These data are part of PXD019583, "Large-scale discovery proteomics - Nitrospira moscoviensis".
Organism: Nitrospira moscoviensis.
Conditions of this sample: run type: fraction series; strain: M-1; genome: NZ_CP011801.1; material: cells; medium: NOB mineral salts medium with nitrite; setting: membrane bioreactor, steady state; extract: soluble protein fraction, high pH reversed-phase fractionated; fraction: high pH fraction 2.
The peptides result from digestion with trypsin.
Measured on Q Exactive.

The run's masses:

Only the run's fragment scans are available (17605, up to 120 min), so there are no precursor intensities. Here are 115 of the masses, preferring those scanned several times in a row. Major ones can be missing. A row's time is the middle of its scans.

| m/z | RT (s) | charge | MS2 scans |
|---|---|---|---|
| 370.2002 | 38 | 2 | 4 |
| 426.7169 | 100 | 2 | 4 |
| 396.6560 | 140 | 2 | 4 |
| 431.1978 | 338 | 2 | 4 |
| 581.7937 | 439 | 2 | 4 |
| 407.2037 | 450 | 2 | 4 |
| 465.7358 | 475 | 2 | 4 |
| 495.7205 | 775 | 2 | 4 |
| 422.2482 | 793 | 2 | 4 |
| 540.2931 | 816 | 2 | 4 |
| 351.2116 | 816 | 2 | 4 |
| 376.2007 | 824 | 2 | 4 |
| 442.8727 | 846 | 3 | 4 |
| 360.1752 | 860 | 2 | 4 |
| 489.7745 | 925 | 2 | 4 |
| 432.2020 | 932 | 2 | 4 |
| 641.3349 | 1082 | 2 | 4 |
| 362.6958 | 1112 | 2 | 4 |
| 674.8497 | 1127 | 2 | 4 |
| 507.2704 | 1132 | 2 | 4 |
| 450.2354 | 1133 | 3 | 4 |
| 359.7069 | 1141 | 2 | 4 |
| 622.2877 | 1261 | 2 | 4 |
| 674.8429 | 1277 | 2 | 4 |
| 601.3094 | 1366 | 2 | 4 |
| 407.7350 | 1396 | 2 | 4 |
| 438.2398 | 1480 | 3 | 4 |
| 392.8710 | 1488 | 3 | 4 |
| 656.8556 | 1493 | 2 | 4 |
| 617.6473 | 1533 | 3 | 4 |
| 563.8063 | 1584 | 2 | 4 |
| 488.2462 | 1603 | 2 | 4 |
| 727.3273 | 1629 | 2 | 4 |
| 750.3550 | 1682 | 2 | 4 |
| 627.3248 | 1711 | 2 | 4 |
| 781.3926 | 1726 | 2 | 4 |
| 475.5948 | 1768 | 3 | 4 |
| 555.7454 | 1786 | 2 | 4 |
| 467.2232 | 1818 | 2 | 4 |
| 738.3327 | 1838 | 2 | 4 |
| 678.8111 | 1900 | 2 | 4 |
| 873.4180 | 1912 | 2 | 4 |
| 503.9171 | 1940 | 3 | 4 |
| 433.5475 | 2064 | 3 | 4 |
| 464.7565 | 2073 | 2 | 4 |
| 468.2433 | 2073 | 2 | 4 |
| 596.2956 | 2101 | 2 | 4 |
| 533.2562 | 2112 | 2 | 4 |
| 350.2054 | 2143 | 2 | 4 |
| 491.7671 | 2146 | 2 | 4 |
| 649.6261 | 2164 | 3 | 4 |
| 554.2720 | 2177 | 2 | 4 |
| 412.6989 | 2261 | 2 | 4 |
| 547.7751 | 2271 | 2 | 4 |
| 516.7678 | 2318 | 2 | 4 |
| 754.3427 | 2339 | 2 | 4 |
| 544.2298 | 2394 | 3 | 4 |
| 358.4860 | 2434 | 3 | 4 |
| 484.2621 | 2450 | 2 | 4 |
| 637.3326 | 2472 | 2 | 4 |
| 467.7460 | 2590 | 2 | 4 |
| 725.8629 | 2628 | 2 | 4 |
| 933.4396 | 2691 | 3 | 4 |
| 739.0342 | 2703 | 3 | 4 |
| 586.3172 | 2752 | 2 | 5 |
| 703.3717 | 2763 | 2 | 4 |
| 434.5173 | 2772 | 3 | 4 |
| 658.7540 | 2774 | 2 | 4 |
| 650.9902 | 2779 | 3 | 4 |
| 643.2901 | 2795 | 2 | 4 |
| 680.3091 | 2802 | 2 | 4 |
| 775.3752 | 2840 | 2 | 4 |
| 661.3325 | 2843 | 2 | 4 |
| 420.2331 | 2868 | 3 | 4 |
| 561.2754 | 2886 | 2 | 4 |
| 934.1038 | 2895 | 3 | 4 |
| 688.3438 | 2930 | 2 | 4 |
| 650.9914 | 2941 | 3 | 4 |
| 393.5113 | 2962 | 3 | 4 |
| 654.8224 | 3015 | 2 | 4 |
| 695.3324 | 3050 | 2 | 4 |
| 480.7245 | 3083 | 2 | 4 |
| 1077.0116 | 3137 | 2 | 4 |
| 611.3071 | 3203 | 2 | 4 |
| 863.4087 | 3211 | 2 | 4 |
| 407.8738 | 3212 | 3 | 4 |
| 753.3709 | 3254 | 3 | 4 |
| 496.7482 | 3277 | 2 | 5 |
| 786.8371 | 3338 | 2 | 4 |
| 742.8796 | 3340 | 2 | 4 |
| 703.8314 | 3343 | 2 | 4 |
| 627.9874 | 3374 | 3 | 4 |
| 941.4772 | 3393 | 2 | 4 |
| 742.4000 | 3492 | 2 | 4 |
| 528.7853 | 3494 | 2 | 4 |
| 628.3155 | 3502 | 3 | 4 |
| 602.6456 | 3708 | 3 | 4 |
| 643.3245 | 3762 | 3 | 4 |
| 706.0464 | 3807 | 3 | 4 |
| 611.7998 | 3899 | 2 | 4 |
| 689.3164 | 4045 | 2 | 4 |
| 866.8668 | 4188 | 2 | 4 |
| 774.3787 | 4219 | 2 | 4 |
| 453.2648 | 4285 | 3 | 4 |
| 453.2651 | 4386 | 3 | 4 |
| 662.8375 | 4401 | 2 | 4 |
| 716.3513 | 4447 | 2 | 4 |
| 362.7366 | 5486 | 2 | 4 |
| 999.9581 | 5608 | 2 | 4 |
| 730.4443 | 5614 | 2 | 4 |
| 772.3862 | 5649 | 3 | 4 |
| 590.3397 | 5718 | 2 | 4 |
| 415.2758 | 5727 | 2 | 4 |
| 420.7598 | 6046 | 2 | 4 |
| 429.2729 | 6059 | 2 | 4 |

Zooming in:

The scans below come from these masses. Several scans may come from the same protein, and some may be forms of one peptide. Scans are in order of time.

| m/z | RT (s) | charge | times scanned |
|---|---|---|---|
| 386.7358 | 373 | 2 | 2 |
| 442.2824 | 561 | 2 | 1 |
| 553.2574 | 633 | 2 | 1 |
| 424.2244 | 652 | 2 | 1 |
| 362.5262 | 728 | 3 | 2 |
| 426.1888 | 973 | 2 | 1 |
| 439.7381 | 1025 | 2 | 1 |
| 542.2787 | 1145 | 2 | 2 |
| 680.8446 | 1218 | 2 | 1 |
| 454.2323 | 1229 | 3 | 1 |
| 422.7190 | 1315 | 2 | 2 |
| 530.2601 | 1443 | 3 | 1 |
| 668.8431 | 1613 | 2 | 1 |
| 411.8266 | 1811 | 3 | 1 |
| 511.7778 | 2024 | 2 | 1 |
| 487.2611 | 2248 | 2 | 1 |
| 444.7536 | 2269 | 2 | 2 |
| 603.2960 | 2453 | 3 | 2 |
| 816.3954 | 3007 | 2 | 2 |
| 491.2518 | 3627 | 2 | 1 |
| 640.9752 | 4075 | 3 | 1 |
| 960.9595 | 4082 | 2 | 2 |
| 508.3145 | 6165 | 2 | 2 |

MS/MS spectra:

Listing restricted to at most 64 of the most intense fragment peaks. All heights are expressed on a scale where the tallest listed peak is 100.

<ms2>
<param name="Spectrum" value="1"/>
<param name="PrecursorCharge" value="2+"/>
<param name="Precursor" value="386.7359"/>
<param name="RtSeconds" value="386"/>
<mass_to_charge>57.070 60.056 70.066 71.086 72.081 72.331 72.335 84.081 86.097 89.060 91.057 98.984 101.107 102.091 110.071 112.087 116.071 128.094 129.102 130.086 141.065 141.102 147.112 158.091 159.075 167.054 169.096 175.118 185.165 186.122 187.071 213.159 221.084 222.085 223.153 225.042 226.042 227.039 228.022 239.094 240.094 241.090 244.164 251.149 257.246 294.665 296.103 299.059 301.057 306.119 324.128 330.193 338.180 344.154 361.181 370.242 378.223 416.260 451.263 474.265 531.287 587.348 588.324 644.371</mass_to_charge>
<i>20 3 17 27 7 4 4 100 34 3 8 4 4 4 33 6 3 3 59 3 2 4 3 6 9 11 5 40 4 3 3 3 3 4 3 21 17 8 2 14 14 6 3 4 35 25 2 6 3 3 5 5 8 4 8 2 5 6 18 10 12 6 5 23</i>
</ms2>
Marked peaks:
m/z 175.118: y1
m/z 361.181: y3
m/z 474.265: y4
m/z 587.348: y5
m/z 644.371: y6
m/z 186.122: b2
m/z 158.091: y1-NH3
m/z 344.154: y3-NH3
m/z 169.096: b2-NH3
m/z 101.107: a1
m/z 378.223: precursor-NH3++
m/z 84.081: imm. K-NH3
m/z 86.097: imm. L/I
m/z 112.087: imm. R-NH3
Candidates:
1. KGLIGER, probability 0.99
Source protein: 4-hydroxy-tetrahydrodipicolinate reductase (dapB, A0A0K2G7A9)

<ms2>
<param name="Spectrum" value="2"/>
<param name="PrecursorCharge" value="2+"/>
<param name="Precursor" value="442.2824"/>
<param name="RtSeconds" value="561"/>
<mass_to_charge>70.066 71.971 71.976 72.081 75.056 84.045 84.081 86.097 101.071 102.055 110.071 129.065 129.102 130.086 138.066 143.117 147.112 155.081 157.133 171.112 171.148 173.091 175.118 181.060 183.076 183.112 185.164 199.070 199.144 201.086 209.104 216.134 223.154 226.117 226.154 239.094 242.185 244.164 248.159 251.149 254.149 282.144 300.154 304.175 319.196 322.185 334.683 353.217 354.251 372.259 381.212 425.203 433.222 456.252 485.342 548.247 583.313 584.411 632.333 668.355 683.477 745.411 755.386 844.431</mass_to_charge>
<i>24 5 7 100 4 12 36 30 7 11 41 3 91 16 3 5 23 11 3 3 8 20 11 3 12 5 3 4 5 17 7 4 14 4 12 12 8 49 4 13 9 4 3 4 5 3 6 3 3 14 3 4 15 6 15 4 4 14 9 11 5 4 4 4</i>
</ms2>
Marked peaks:
m/z 147.112: y1
m/z 244.164: y2
m/z 372.259: y3
m/z 485.342: y4
m/z 584.411: y5
m/z 683.477: y6
m/z 201.086: b2
m/z 300.154: b3
m/z 129.102: y1-H2O
m/z 130.086: y1-NH3
m/z 226.154: y2-H2O
m/z 354.251: y3-H2O
m/z 183.076: b2-H2O
m/z 282.144: b3-H2O
m/z 381.212: b4-H2O
m/z 102.055: a1
m/z 173.091: a2
m/z 143.117: int AV-CO
m/z 171.112: int AV
m/z 171.148: int VV-CO
m/z 199.144: int VV
m/z 242.185: int IK
m/z 70.066: imm. P
m/z 72.081: imm. V
m/z 84.045: imm. E-H2O
m/z 84.081: imm. K-NH3
m/z 86.097: imm. L/I
Candidates:
1. EAVVIKPK, probability 0.99
Source protein: Dihydroorotate dehydrogenase (pyrD, A0A0K2G972)

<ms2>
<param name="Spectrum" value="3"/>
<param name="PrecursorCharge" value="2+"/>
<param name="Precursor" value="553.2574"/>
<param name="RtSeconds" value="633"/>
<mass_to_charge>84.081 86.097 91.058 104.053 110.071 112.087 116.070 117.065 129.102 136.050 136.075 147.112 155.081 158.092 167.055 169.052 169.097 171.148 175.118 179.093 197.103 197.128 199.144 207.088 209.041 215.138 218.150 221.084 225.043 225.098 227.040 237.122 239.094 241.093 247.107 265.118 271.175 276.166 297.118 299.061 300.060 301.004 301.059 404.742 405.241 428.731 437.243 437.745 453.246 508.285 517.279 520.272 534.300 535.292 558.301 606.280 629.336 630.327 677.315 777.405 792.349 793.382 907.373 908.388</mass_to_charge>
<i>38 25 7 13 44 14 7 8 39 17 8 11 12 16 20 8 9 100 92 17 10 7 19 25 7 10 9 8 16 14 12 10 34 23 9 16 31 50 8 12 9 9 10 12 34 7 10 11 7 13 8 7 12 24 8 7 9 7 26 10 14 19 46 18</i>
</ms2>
Marked peaks:
m/z 175.118: y1
m/z 276.166: y2
m/z 606.280: y5
m/z 677.315: y6
m/z 792.349: y7
m/z 907.373: y8
m/z 199.144: b2
m/z 158.092: y1-NH3
m/z 171.148: a2
m/z 112.087: imm. R-NH3
Candidates:
1. VVDDANTDTR, probability 0.99
Source protein: BFN domain-containing protein (NITMOv2_1763, A0A0K2GB60)

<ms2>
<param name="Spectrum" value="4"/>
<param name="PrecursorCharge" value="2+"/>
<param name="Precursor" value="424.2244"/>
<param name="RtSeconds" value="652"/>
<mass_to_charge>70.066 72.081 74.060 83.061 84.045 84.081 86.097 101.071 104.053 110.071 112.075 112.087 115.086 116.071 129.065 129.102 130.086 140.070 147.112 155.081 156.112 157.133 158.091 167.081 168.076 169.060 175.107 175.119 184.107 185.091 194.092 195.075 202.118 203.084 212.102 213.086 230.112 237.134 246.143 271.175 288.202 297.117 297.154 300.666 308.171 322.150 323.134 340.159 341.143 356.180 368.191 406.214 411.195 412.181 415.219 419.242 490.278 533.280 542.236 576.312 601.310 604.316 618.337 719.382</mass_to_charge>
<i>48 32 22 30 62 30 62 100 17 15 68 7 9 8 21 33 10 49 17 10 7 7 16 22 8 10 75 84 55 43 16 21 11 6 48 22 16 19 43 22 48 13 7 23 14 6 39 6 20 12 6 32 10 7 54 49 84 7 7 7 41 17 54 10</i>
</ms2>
Marked peaks:
m/z 175.119: y1
m/z 288.202: y2
m/z 419.242: y3
m/z 490.278: y4
m/z 618.337: y5
m/z 719.382: y6
m/z 230.112: b2
m/z 158.091: y1-NH3
m/z 271.175: y2-NH3
m/z 601.310: y5-NH3
m/z 212.102: b2-H2O
m/z 213.086: b2-NH3
m/z 340.159: b3-H2O
m/z 341.143: b3-NH3
m/z 411.195: b4-H2O
m/z 412.181: b4-NH3
m/z 542.236: b5-H2O
m/z 101.071: a1
m/z 202.118: a2
m/z 415.219: precursor-H2O++
m/z 203.084: int AM
m/z 74.060: imm. T
m/z 84.045: imm. Q-NH3
m/z 86.097: imm. L/I
m/z 104.053: imm. M
m/z 112.087: imm. R-NH3
Candidates:
1. QTQAMLR, probability 0.99
Source protein: Uncharacterized protein (NITMOv2_1145, A0A0K2G9C9)

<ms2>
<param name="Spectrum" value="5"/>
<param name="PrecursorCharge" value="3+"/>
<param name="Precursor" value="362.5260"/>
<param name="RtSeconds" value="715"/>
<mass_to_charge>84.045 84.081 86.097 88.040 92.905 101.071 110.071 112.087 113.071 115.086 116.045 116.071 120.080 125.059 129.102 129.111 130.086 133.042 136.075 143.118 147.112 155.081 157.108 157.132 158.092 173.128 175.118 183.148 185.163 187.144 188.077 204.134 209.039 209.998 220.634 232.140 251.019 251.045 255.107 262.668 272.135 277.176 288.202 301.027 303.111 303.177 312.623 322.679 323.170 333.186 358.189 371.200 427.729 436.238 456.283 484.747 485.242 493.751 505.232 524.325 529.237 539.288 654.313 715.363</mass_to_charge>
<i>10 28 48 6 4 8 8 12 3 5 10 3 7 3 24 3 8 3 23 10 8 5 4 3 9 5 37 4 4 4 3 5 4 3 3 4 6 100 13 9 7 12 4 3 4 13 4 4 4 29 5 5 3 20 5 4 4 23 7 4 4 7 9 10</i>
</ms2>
Marked peaks:
m/z 175.118: y1
m/z 232.140: y2
m/z 333.186: y3
m/z 505.232: y5
m/z 715.363: y7
m/z 358.189: y7++
m/z 436.238: y8++
m/z 493.751: y9++
m/z 371.200: b3
m/z 157.108: y1-H2O
m/z 158.092: y1-NH3
m/z 427.729: y8-NH3++
m/z 484.747: y9-H2O++
m/z 485.242: y9-NH3++
m/z 86.097: imm. L/I
m/z 88.040: imm. D
m/z 112.087: imm. R-NH3
Candidates:
1. VDRPLGDTGR, probability 0.99
Source protein: HEAT repeat domain-containing protein (NITMOv2_4500, A0A0K2GJ22)

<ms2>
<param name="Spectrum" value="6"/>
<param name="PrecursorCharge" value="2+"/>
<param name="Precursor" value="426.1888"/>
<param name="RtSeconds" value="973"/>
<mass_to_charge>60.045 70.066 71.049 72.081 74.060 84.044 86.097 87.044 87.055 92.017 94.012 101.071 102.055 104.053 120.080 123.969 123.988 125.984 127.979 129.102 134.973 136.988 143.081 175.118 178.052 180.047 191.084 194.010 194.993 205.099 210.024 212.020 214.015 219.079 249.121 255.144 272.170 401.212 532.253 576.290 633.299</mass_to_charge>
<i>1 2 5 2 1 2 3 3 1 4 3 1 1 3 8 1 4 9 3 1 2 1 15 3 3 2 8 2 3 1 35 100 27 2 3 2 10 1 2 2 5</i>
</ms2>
Marked peaks:
m/z 175.118: y1
m/z 272.170: y2
m/z 401.212: y3
m/z 532.253: y4
m/z 633.299: y5
m/z 219.079: b2
m/z 255.144: y2-NH3
m/z 60.045: a1
m/z 191.084: a2
m/z 70.066: imm. P
m/z 74.060: imm. T
m/z 84.044: imm. E-H2O
m/z 102.055: imm. E
m/z 104.053: imm. M
Candidates:
1. SMTMEPR, probability 0.90
Source protein: Dihydroorotate dehydrogenase (pyrD, A0A0K2G972)

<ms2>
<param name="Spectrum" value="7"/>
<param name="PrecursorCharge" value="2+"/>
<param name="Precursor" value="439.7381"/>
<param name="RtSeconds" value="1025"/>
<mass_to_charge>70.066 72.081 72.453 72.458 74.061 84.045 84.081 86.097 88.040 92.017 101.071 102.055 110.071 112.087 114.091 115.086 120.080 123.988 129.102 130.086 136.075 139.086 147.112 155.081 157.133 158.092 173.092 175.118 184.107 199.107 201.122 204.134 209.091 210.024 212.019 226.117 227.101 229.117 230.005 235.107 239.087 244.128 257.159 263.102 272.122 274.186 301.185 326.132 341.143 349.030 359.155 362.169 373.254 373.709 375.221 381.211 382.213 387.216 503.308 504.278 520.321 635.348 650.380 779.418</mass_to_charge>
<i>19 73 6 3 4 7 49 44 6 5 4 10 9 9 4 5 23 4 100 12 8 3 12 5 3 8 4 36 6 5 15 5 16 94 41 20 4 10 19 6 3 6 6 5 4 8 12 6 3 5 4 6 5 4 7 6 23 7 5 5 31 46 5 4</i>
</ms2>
Marked peaks:
m/z 175.118: y1
m/z 274.186: y2
m/z 373.254: y3
m/z 520.321: y4
m/z 635.348: y5
m/z 244.128: b2
m/z 359.155: b3
m/z 158.092: y1-NH3
m/z 257.159: y2-NH3
m/z 373.709: y6-NH3++
m/z 226.117: b2-H2O
m/z 227.101: b2-NH3
m/z 341.143: b3-H2O
m/z 88.040: a1
m/z 362.169: int DFV
m/z 72.081: imm. V
m/z 84.081: imm. K-NH3
m/z 112.087: imm. R-NH3
m/z 120.080: imm. F
Candidates:
1. DKDFVVR, probability 0.98
Source protein: HEAT repeat domain-containing protein (NITMOv2_4500, A0A0K2GJ22)

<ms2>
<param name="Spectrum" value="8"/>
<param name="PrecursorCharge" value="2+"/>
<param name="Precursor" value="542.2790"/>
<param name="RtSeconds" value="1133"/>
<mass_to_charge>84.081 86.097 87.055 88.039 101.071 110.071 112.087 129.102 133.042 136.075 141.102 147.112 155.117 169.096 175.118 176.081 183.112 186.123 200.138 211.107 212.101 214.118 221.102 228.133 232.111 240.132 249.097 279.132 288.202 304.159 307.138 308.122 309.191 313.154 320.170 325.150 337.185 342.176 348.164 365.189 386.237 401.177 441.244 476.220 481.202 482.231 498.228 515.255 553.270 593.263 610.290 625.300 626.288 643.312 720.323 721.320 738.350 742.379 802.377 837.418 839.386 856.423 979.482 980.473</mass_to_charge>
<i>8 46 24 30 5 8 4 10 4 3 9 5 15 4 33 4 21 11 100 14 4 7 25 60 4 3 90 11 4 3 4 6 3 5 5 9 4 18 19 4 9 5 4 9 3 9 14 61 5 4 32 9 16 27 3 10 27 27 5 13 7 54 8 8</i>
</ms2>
Marked peaks:
m/z 175.118: y1
m/z 304.159: y2
m/z 515.255: y4
m/z 643.312: y5
m/z 742.379: y6
m/z 856.423: y7
m/z 228.133: b2
m/z 342.176: b3
m/z 441.244: b4
m/z 401.177: y3-NH3
m/z 498.228: y4-NH3
m/z 625.300: y5-H2O
m/z 626.288: y5-NH3
m/z 313.154: y5-H2O++
m/z 211.107: b2-NH3
m/z 325.150: b3-NH3
m/z 87.055: a1
m/z 200.138: a2
m/z 186.123: int NV-CO
m/z 212.101: int PN
m/z 214.118: int NV
m/z 86.097: imm. L/I
m/z 101.071: imm. Q
m/z 112.087: imm. R-NH3
Candidates:
1. NLNVQPNER, probability 0.99
Source protein: Phosphatidylethanolamine N-methyltransferase (pmtA, A0A0K2G7A6)

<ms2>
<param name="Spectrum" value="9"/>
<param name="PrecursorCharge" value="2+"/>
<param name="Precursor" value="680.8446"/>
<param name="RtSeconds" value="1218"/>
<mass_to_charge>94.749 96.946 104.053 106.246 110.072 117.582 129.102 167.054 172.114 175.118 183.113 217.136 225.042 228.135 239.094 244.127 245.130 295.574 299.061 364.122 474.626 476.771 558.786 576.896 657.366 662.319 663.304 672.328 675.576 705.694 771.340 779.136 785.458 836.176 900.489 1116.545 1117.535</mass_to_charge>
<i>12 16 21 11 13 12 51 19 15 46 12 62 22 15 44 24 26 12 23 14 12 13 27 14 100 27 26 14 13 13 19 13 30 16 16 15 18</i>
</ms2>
Marked peaks:
m/z 175.118: y1
m/z 657.366: y6
m/z 785.458: y7
m/z 900.489: y8
m/z 1116.545: y10
m/z 558.786: y10++
m/z 245.130: b2
m/z 217.136: a2
m/z 672.328: precursor-NH3++
m/z 228.135: int QV
m/z 244.127: int DK
m/z 104.053: imm. M
Candidates:
1. MLSEDKPTGQVR, probability 0.90
Source protein: Ribosomal RNA large subunit methyltransferase I (rlmI, A0A0K2GG23)

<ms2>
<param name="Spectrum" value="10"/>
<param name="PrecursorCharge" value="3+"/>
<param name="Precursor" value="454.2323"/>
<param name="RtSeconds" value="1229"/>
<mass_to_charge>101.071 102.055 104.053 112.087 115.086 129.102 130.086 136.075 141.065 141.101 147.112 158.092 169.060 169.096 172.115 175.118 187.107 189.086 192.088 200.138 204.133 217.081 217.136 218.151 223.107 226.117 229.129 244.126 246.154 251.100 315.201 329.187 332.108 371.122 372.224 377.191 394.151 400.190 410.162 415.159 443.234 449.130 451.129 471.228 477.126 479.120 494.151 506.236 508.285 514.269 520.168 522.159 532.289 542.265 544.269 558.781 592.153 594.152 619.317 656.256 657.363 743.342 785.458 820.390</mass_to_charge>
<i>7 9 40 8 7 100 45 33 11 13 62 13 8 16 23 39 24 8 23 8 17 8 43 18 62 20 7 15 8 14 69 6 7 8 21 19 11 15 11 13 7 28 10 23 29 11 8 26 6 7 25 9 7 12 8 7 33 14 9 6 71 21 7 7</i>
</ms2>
The same neutral mass as scan 9, in a different charge state and at about the same time. Shared peaks include that scan's y1, y6, y7 and y10++.
Marked peaks:
m/z 175.118: y1
m/z 657.363: y6
m/z 329.187: y6++
m/z 785.458: y7
m/z 558.781: y10++
m/z 158.092: y1-NH3
m/z 217.136: a2
m/z 101.071: imm. Q
m/z 102.055: imm. E
m/z 104.053: imm. M
m/z 112.087: imm. R-NH3
Candidates:
1. MLSEDKPTGQVR, probability 0.90
Source protein: Ribosomal RNA large subunit methyltransferase I (rlmI, A0A0K2GG23)
Probably mixed in: RDQAASNLEMAR [z=3] - y2 246.154, y3 377.191, b3 400.190, b4 471.228, y4 506.236, b5 542.265, y5 619.317, b7 743.342, y7 820.390

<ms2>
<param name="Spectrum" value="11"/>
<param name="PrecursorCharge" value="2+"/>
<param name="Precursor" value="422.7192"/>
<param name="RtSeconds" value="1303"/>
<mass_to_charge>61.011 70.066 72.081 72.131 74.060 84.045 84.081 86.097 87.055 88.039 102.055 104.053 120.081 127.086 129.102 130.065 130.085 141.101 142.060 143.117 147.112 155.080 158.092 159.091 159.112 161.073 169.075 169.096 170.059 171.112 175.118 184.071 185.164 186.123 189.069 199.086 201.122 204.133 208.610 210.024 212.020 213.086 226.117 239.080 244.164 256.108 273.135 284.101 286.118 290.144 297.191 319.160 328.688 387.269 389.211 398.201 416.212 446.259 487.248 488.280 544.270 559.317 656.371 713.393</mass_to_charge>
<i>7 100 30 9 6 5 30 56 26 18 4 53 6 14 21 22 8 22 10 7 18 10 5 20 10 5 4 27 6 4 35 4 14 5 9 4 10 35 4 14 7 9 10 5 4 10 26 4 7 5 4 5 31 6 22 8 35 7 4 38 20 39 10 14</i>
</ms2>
Marked peaks:
m/z 175.118: y1
m/z 290.144: y2
m/z 389.211: y3
m/z 488.280: y4
m/z 559.317: y5
m/z 656.371: y6
m/z 328.688: y6++
m/z 713.393: y7
m/z 189.069: b2
m/z 286.118: b3
m/z 158.092: y1-NH3
m/z 161.073: a2
m/z 226.117: int GPA
m/z 70.066: imm. P
m/z 72.081: imm. V
m/z 88.039: imm. D
m/z 104.053: imm. M
Candidates:
1. MGPAVVDR, probability 0.99
Source protein: HEAT repeat domain-containing protein (NITMOv2_4500, A0A0K2GJ22)
Probably mixed in: NWGAPDGK [z=2] - y1 147.112, y2 204.133, y3 319.160, y4 416.212, y5 487.248, y6 544.270

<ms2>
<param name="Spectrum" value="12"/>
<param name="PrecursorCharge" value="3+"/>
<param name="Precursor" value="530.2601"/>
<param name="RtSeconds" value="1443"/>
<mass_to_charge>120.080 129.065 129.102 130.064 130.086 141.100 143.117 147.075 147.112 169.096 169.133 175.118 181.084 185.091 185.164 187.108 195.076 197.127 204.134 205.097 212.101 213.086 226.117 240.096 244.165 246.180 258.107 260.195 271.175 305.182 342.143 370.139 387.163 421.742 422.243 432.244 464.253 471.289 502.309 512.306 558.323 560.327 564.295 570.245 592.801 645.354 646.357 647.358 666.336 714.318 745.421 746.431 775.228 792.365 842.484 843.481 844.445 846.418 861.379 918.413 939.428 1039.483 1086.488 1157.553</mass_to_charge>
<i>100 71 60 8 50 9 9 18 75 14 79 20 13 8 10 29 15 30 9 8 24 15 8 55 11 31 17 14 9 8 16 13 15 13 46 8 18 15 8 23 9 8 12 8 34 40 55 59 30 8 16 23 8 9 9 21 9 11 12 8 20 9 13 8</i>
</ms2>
Marked peaks:
m/z 147.112: y1
m/z 246.180: y2
m/z 471.289: y5
m/z 464.253: y9++
m/z 564.295: y11++
m/z 592.801: y12++
m/z 666.336: y13++
m/z 258.107: b2
m/z 129.102: y1-H2O
m/z 130.086: y1-NH3
m/z 240.096: b2-H2O
m/z 387.163: b3-H2O
m/z 226.117: int GPA
m/z 120.080: imm. F
Candidates:
1. EQFGAEQRGDGPAVK, probability 0.99
Source protein: Uncharacterized protein (NITMOv2_1145, A0A0K2G9C9)

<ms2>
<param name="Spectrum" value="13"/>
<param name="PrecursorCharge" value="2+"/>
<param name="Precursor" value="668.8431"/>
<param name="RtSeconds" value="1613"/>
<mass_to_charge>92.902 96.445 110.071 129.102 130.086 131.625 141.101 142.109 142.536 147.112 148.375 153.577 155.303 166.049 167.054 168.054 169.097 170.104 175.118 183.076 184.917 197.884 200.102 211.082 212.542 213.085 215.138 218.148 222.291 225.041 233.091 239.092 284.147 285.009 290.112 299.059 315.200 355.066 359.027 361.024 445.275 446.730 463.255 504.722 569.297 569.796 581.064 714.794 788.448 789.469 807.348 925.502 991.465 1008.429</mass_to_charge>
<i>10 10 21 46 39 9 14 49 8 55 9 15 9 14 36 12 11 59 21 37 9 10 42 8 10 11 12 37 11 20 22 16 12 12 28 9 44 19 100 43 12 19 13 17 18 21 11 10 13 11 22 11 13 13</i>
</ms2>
Marked peaks:
m/z 147.112: y1
m/z 218.148: y2
m/z 445.275: y4
m/z 788.448: y7
m/z 925.502: y8
m/z 463.255: y8++
m/z 569.297: y10++
m/z 200.102: b2
m/z 129.102: y1-H2O
m/z 130.086: y1-NH3
m/z 183.076: b2-NH3
m/z 110.071: imm. H
m/z 569.796: y10++ isotope
Candidates:
1. AQPDHTIENIAK, probability 0.99
Source protein: HipA-like C-terminal domain-containing protein (NITMOv2_1462, A0A0K2GAI4)

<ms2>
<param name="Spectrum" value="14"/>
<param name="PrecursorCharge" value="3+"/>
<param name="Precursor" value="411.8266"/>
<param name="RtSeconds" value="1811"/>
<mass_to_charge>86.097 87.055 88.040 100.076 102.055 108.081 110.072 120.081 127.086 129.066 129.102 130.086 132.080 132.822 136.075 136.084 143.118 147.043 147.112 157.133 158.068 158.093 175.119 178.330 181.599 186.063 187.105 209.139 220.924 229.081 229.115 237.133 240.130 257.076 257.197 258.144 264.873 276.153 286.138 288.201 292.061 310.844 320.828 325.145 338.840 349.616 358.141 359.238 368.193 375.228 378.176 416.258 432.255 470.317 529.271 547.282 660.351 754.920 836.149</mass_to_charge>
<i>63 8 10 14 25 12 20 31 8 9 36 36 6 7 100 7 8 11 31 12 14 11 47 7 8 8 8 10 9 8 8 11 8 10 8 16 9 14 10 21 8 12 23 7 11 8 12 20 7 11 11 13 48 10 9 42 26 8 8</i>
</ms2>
Marked peaks: no assignments
Candidates: unassigned

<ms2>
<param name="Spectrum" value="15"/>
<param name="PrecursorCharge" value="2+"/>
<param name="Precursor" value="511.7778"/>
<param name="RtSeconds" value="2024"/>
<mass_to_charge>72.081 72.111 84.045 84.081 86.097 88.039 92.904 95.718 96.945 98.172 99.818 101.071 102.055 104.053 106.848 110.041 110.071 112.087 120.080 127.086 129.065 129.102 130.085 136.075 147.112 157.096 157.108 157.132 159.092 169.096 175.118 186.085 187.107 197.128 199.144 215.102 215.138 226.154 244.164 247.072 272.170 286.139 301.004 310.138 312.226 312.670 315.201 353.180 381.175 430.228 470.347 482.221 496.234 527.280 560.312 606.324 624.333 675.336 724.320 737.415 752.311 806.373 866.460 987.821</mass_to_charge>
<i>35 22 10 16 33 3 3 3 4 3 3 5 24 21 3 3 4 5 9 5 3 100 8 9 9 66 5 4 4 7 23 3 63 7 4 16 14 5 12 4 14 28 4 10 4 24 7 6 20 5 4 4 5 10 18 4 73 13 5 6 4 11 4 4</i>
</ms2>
Marked peaks:
m/z 147.112: y1
m/z 244.164: y2
m/z 315.201: y3
m/z 430.228: y4
m/z 527.280: y5
m/z 624.333: y6
m/z 312.670: y6++
m/z 737.415: y7
m/z 866.460: y8
m/z 157.096: b2
m/z 286.139: b3
m/z 130.085: y1-NH3
m/z 226.154: y2-H2O
m/z 606.324: y6-H2O
m/z 129.102: a2
m/z 169.096: int AP
m/z 310.138: int PPD
m/z 381.175: int PPDA
m/z 72.081: imm. V
m/z 84.045: imm. E-H2O
m/z 84.081: imm. K-NH3
m/z 86.097: imm. L/I
m/z 88.039: imm. D
m/z 102.055: imm. E
Candidates:
1. GVELPPDAPK, probability 0.99
Source protein: TonB protein (NITMOv2_3698, A0A0K2GGK2)

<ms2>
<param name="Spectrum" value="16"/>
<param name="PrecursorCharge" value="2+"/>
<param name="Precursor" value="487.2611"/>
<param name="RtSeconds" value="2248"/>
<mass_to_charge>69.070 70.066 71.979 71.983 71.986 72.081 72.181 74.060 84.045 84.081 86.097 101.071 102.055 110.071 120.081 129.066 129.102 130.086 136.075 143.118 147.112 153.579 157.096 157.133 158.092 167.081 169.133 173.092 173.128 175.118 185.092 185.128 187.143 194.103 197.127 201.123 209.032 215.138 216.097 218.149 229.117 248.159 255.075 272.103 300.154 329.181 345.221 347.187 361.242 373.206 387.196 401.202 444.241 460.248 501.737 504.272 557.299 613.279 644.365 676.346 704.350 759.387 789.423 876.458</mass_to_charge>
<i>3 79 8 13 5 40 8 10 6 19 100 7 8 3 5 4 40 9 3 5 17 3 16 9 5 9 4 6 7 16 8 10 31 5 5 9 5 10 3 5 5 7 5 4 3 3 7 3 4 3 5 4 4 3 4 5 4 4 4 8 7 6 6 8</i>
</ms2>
Marked peaks:
m/z 147.112: y1
m/z 248.159: y2
m/z 361.242: y3
m/z 676.346: y6
m/z 789.423: y7
m/z 876.458: y8
m/z 185.092: b2
m/z 613.279: b6
m/z 129.102: y1-H2O
m/z 130.086: y1-NH3
m/z 167.081: b2-H2O
m/z 157.096: a2
m/z 157.133: int LA-CO
m/z 173.128: int SL-CO
m/z 185.128: int LA
m/z 187.143: int LT-CO
m/z 197.127: int LT-H2O
m/z 201.123: int SL
m/z 215.138: int LT
m/z 229.117: int DL
m/z 401.202: int SLAE
m/z 70.066: imm. P
m/z 74.060: imm. T
m/z 84.045: imm. E-H2O
m/z 84.081: imm. K-NH3
m/z 86.097: imm. L/I
m/z 102.055: imm. E
Candidates:
1. PSLAEDLTK, probability 0.80
Source protein: TonB protein (NITMOv2_3698, A0A0K2GGK2), if the peptide is right

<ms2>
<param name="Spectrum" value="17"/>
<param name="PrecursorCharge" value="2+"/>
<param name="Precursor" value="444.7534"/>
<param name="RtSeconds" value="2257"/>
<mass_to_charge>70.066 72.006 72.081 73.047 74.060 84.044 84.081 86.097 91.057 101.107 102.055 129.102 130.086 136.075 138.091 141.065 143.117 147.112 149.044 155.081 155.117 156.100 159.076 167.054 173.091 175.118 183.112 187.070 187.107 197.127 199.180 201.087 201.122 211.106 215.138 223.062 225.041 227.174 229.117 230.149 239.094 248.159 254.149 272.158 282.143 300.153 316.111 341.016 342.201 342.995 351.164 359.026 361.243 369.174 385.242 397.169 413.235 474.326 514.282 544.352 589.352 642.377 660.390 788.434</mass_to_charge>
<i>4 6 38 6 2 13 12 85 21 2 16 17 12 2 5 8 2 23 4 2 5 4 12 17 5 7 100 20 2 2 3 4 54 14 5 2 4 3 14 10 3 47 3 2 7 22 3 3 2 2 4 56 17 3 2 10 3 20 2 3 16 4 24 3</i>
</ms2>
Marked peaks:
m/z 147.112: y1
m/z 248.159: y2
m/z 361.243: y3
m/z 474.326: y4
m/z 589.352: y5
m/z 660.390: y6
m/z 229.117: b2
m/z 300.153: b3
m/z 129.102: y1-H2O
m/z 130.086: y1-NH3
m/z 230.149: y2-H2O
m/z 642.377: y6-H2O
m/z 211.106: b2-H2O
m/z 282.143: b3-H2O
m/z 397.169: b4-H2O
m/z 102.055: a1
m/z 201.122: a2
m/z 272.158: a3
m/z 159.076: int AD-CO
m/z 187.070: int AD
m/z 197.127: int LT-H2O
m/z 199.180: int LL-CO
m/z 215.138: int LT
m/z 227.174: int LL
m/z 342.201: int DLL
m/z 413.235: int ADLL
m/z 72.081: imm. V
m/z 74.060: imm. T
m/z 84.044: imm. E-H2O
m/z 84.081: imm. K-NH3
m/z 86.097: imm. L/I
m/z 101.107: imm. K
Candidates:
1. EVADLLTK, probability 0.99
Source protein: ACT domain-containing protein (NITMOv2_2302, A0A0K2GCP3)

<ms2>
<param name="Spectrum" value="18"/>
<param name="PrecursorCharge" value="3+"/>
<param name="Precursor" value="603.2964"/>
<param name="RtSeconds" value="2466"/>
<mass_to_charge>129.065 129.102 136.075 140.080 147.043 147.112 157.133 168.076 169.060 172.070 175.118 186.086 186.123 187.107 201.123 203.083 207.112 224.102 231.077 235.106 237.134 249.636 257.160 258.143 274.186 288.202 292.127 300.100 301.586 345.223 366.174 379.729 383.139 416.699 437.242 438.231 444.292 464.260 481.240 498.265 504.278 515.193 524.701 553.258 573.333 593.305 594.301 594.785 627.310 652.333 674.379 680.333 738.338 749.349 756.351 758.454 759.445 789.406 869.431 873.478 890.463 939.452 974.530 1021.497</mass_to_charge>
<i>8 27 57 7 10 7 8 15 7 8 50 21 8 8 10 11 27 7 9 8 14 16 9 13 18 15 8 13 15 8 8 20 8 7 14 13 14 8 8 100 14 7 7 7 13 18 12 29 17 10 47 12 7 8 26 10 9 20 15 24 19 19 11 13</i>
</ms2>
Marked peaks:
m/z 175.118: y1
m/z 498.265: y4
m/z 249.636: y4++
m/z 627.310: y5
m/z 756.351: y6
m/z 869.431: y7
m/z 237.134: b2
m/z 464.260: b5
m/z 593.305: b6
m/z 680.333: b7
m/z 939.452: b10
m/z 481.240: y4-NH3
m/z 738.338: y6-H2O
m/z 749.349: b8-H2O
Candidates:
1. HVGLGESSTALEEPPER, probability 0.99
Source protein: Putative CRISPR-associated protein Cas8a1/Csx13 (NITMOv2_1505, A0A0K2GAE4)
Probably mixed in: QGMTDGLTEVR [z=2] - b2 186.086, y2 274.186, y4 504.278, y6 674.379, y7 789.406, y9 1021.497

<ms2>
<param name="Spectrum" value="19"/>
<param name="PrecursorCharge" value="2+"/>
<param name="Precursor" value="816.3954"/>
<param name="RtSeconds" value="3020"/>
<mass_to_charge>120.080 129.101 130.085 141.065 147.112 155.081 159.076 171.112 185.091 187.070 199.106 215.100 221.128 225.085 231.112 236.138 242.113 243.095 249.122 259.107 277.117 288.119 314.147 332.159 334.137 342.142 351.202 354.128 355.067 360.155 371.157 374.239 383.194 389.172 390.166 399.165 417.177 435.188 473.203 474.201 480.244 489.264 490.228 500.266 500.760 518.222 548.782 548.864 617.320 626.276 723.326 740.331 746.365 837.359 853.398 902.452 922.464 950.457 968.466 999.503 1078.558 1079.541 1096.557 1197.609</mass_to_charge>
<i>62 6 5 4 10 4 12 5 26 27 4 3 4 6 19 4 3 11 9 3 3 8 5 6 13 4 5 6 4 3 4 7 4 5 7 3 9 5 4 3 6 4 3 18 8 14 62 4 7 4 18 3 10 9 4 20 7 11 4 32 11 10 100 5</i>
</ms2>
Marked peaks:
m/z 147.112: y1
m/z 374.239: y3
m/z 489.264: y4
m/z 617.320: y5
m/z 746.365: y6
m/z 902.452: y8
m/z 999.503: y9
m/z 1096.557: y10
m/z 548.782: y10++
m/z 1197.609: y11
m/z 187.070: b2
m/z 334.137: b3
m/z 435.188: b4
m/z 129.101: y1-H2O
m/z 130.085: y1-NH3
m/z 1078.558: y10-H2O
m/z 1079.541: y10-NH3
m/z 417.177: b4-H2O
m/z 518.222: b5-H2O
m/z 159.076: a2
m/z 155.081: int PG
m/z 171.112: int TP-CO
m/z 199.106: int TP
m/z 221.128: int FT-CO
m/z 231.112: int FT-H2O
m/z 249.122: int FT
m/z 259.107: int EF-H2O
m/z 277.117: int EF
m/z 351.202: int PPGV
m/z 480.244: int PPGVE
m/z 626.276: int PGVEQD
m/z 120.080: imm. F
Candidates:
1. GEFTTPPGVEQDNIK, probability 0.99
Source protein: Uncharacterized protein (NITMOv2_4127, A0A0K2GI30)

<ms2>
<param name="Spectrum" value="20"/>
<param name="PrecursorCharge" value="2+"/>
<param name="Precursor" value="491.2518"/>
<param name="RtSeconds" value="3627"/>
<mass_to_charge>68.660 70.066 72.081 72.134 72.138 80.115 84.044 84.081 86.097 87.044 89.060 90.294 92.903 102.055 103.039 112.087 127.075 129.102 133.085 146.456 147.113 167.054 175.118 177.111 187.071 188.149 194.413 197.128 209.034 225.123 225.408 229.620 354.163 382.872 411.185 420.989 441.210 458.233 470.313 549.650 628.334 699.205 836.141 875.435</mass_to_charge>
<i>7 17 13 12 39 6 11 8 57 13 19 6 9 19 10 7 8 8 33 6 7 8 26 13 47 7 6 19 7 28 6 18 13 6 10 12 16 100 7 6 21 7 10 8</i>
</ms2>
Marked peaks:
m/z 175.118: y1
m/z 458.233: y4
m/z 229.620: y4++
m/z 628.334: y6
m/z 225.123: b2
m/z 354.163: b3
m/z 411.185: b4
m/z 441.210: y4-NH3
m/z 84.044: a1
m/z 197.128: a2
m/z 187.071: int EG
m/z 70.066: imm. P
m/z 86.097: imm. L/I
m/z 102.055: imm. E
m/z 112.087: imm. R-NH3
Candidates:
1. (pyro)-QLEGLPGER, probability 0.99
Source protein: Ribosomal RNA large subunit methyltransferase I (rlmI, A0A0K2GG23)

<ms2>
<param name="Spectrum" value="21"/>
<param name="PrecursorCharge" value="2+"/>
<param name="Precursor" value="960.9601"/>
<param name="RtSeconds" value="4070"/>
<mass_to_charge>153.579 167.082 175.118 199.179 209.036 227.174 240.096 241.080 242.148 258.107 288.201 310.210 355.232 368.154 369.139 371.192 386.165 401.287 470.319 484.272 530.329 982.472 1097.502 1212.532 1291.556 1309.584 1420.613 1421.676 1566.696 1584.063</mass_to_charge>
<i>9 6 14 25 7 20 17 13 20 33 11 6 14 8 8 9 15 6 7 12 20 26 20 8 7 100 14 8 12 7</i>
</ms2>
Marked peaks:
m/z 175.118: y1
m/z 288.201: y2
m/z 401.287: y3
m/z 530.329: y4
m/z 982.472: y8
m/z 1097.502: y9
m/z 1212.532: y10
m/z 1309.584: y11
m/z 1566.696: y13
m/z 227.174: b2
m/z 355.232: b3
m/z 484.272: b4
m/z 1291.556: y11-H2O
m/z 1420.613: y12-NH3
m/z 199.179: a2
m/z 240.096: int QE-H2O
m/z 242.148: int LQ
m/z 258.107: int QE
m/z 368.154: int QEQ-H2O
m/z 371.192: int LQE
m/z 386.165: int QEQ
Candidates:
1. ILQEQPDDSSYDEILR, probability 0.99
Source protein: Uncharacterized protein (NITMOv2_1421, A0A0K2GA71)

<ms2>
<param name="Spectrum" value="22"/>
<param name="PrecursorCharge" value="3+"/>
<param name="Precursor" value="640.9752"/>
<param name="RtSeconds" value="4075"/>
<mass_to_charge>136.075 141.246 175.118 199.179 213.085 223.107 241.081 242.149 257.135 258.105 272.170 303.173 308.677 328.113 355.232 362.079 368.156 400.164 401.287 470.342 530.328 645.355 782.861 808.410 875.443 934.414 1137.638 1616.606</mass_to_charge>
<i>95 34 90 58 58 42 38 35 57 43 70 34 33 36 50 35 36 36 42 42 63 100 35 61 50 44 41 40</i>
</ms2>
The same neutral mass as scan 21, at another charge and at about the same time. The peaks in common include scan 21's b3, y1, y3 and y4.
Marked peaks:
m/z 175.118: y1
m/z 401.287: y3
m/z 530.328: y4
m/z 645.355: y5
m/z 808.410: y6
m/z 355.232: b3
m/z 199.179: a2
m/z 328.113: int PDD
m/z 136.075: imm. Y
Candidates:
1. ILQEQPDDSSYDEILR, probability 0.90
Source protein: Uncharacterized protein (NITMOv2_1421, A0A0K2GA71)

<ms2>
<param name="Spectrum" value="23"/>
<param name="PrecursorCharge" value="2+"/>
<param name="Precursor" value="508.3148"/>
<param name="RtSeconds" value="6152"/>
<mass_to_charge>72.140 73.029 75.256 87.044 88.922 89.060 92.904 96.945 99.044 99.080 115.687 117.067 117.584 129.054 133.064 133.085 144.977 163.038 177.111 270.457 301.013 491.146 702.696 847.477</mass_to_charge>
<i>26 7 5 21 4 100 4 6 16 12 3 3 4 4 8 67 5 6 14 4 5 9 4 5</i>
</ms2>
Marked peaks: no assignments
Candidates: no reliable match

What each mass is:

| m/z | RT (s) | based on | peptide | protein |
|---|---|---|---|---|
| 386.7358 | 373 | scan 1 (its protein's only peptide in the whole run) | KGLIGER | dapB (rests on one peptide) |
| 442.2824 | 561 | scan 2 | EAVVIKPK | pyrD |
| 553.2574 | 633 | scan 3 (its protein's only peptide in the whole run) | VVDDANTDTR | BFN domain-containing protein (A0A0K2GB60) (rests on one peptide) |
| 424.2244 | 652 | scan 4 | QTQAMLR | Uncharacterized protein (A0A0K2G9C9) |
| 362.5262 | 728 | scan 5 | VDRPLGDTGR | HEAT repeat domain-containing protein (A0A0K2GJ22) |
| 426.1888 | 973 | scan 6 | SMTMEPR | pyrD |
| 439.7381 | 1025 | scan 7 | DKDFVVR | HEAT repeat domain-containing protein (A0A0K2GJ22) |
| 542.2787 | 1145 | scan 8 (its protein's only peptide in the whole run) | NLNVQPNER | pmtA (rests on one peptide) |
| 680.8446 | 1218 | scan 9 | MLSEDKPTGQVR | rlmI |
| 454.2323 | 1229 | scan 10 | MLSEDKPTGQVR | rlmI |
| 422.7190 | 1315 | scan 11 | MGPAVVDR | HEAT repeat domain-containing protein (A0A0K2GJ22) |
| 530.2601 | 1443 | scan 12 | EQFGAEQRGDGPAVK | Uncharacterized protein (A0A0K2G9C9) |
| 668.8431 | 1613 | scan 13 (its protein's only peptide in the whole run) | AQPDHTIENIAK | HipA-like C-terminal domain-containing protein (A0A0K2GAI4) (rests on one peptide) |
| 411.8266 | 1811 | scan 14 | unlabelled | - |
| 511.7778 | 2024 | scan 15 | GVELPPDAPK | TonB protein (A0A0K2GGK2) |
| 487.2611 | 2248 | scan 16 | PSLAEDLTK (uncertain) | TonB protein (A0A0K2GGK2), if the peptide is right |
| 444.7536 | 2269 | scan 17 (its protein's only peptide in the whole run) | EVADLLTK | ACT domain-containing protein (A0A0K2GCP3) (rests on one peptide) |
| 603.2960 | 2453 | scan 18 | HVGLGESSTALEEPPER | Putative CRISPR-associated protein Cas8a1/Csx13 (A0A0K2GAE4) |
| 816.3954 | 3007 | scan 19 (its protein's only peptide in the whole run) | GEFTTPPGVEQDNIK | Uncharacterized protein (A0A0K2GI30) (rests on one peptide) |
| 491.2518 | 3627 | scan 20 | (pyro)-QLEGLPGER | rlmI |
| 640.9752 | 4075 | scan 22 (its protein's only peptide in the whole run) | ILQEQPDDSSYDEILR | Uncharacterized protein (A0A0K2GA71) (rests on one peptide) |
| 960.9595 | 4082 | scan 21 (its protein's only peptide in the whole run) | ILQEQPDDSSYDEILR | Uncharacterized protein (A0A0K2GA71) (rests on one peptide) |
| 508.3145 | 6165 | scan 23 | unlabelled | - |

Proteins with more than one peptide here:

- Scans 2 and 6: 2 peptides of Dihydroorotate dehydrogenase (pyrD, A0A0K2G972). These scans cover residues 46-52 and 204-211 of its 309 residues.
- Scans 4 and 12: 2 peptides of Uncharacterized protein (NITMOv2_1145, A0A0K2G9C9). These scans cover residues 32-53 of its 54 residues.
- Scans 5, 7 and 11: 3 peptides of HEAT repeat domain-containing protein (NITMOv2_4500, A0A0K2GJ22). These scans cover residues 92-99, 198-204 and 434-443 of its 454 residues.
- Scans 9, 10 and 20: 2 peptides of Ribosomal RNA large subunit methyltransferase I (rlmI, A0A0K2GG23). These scans cover residues 1-12 and 165-173 of its 396 residues.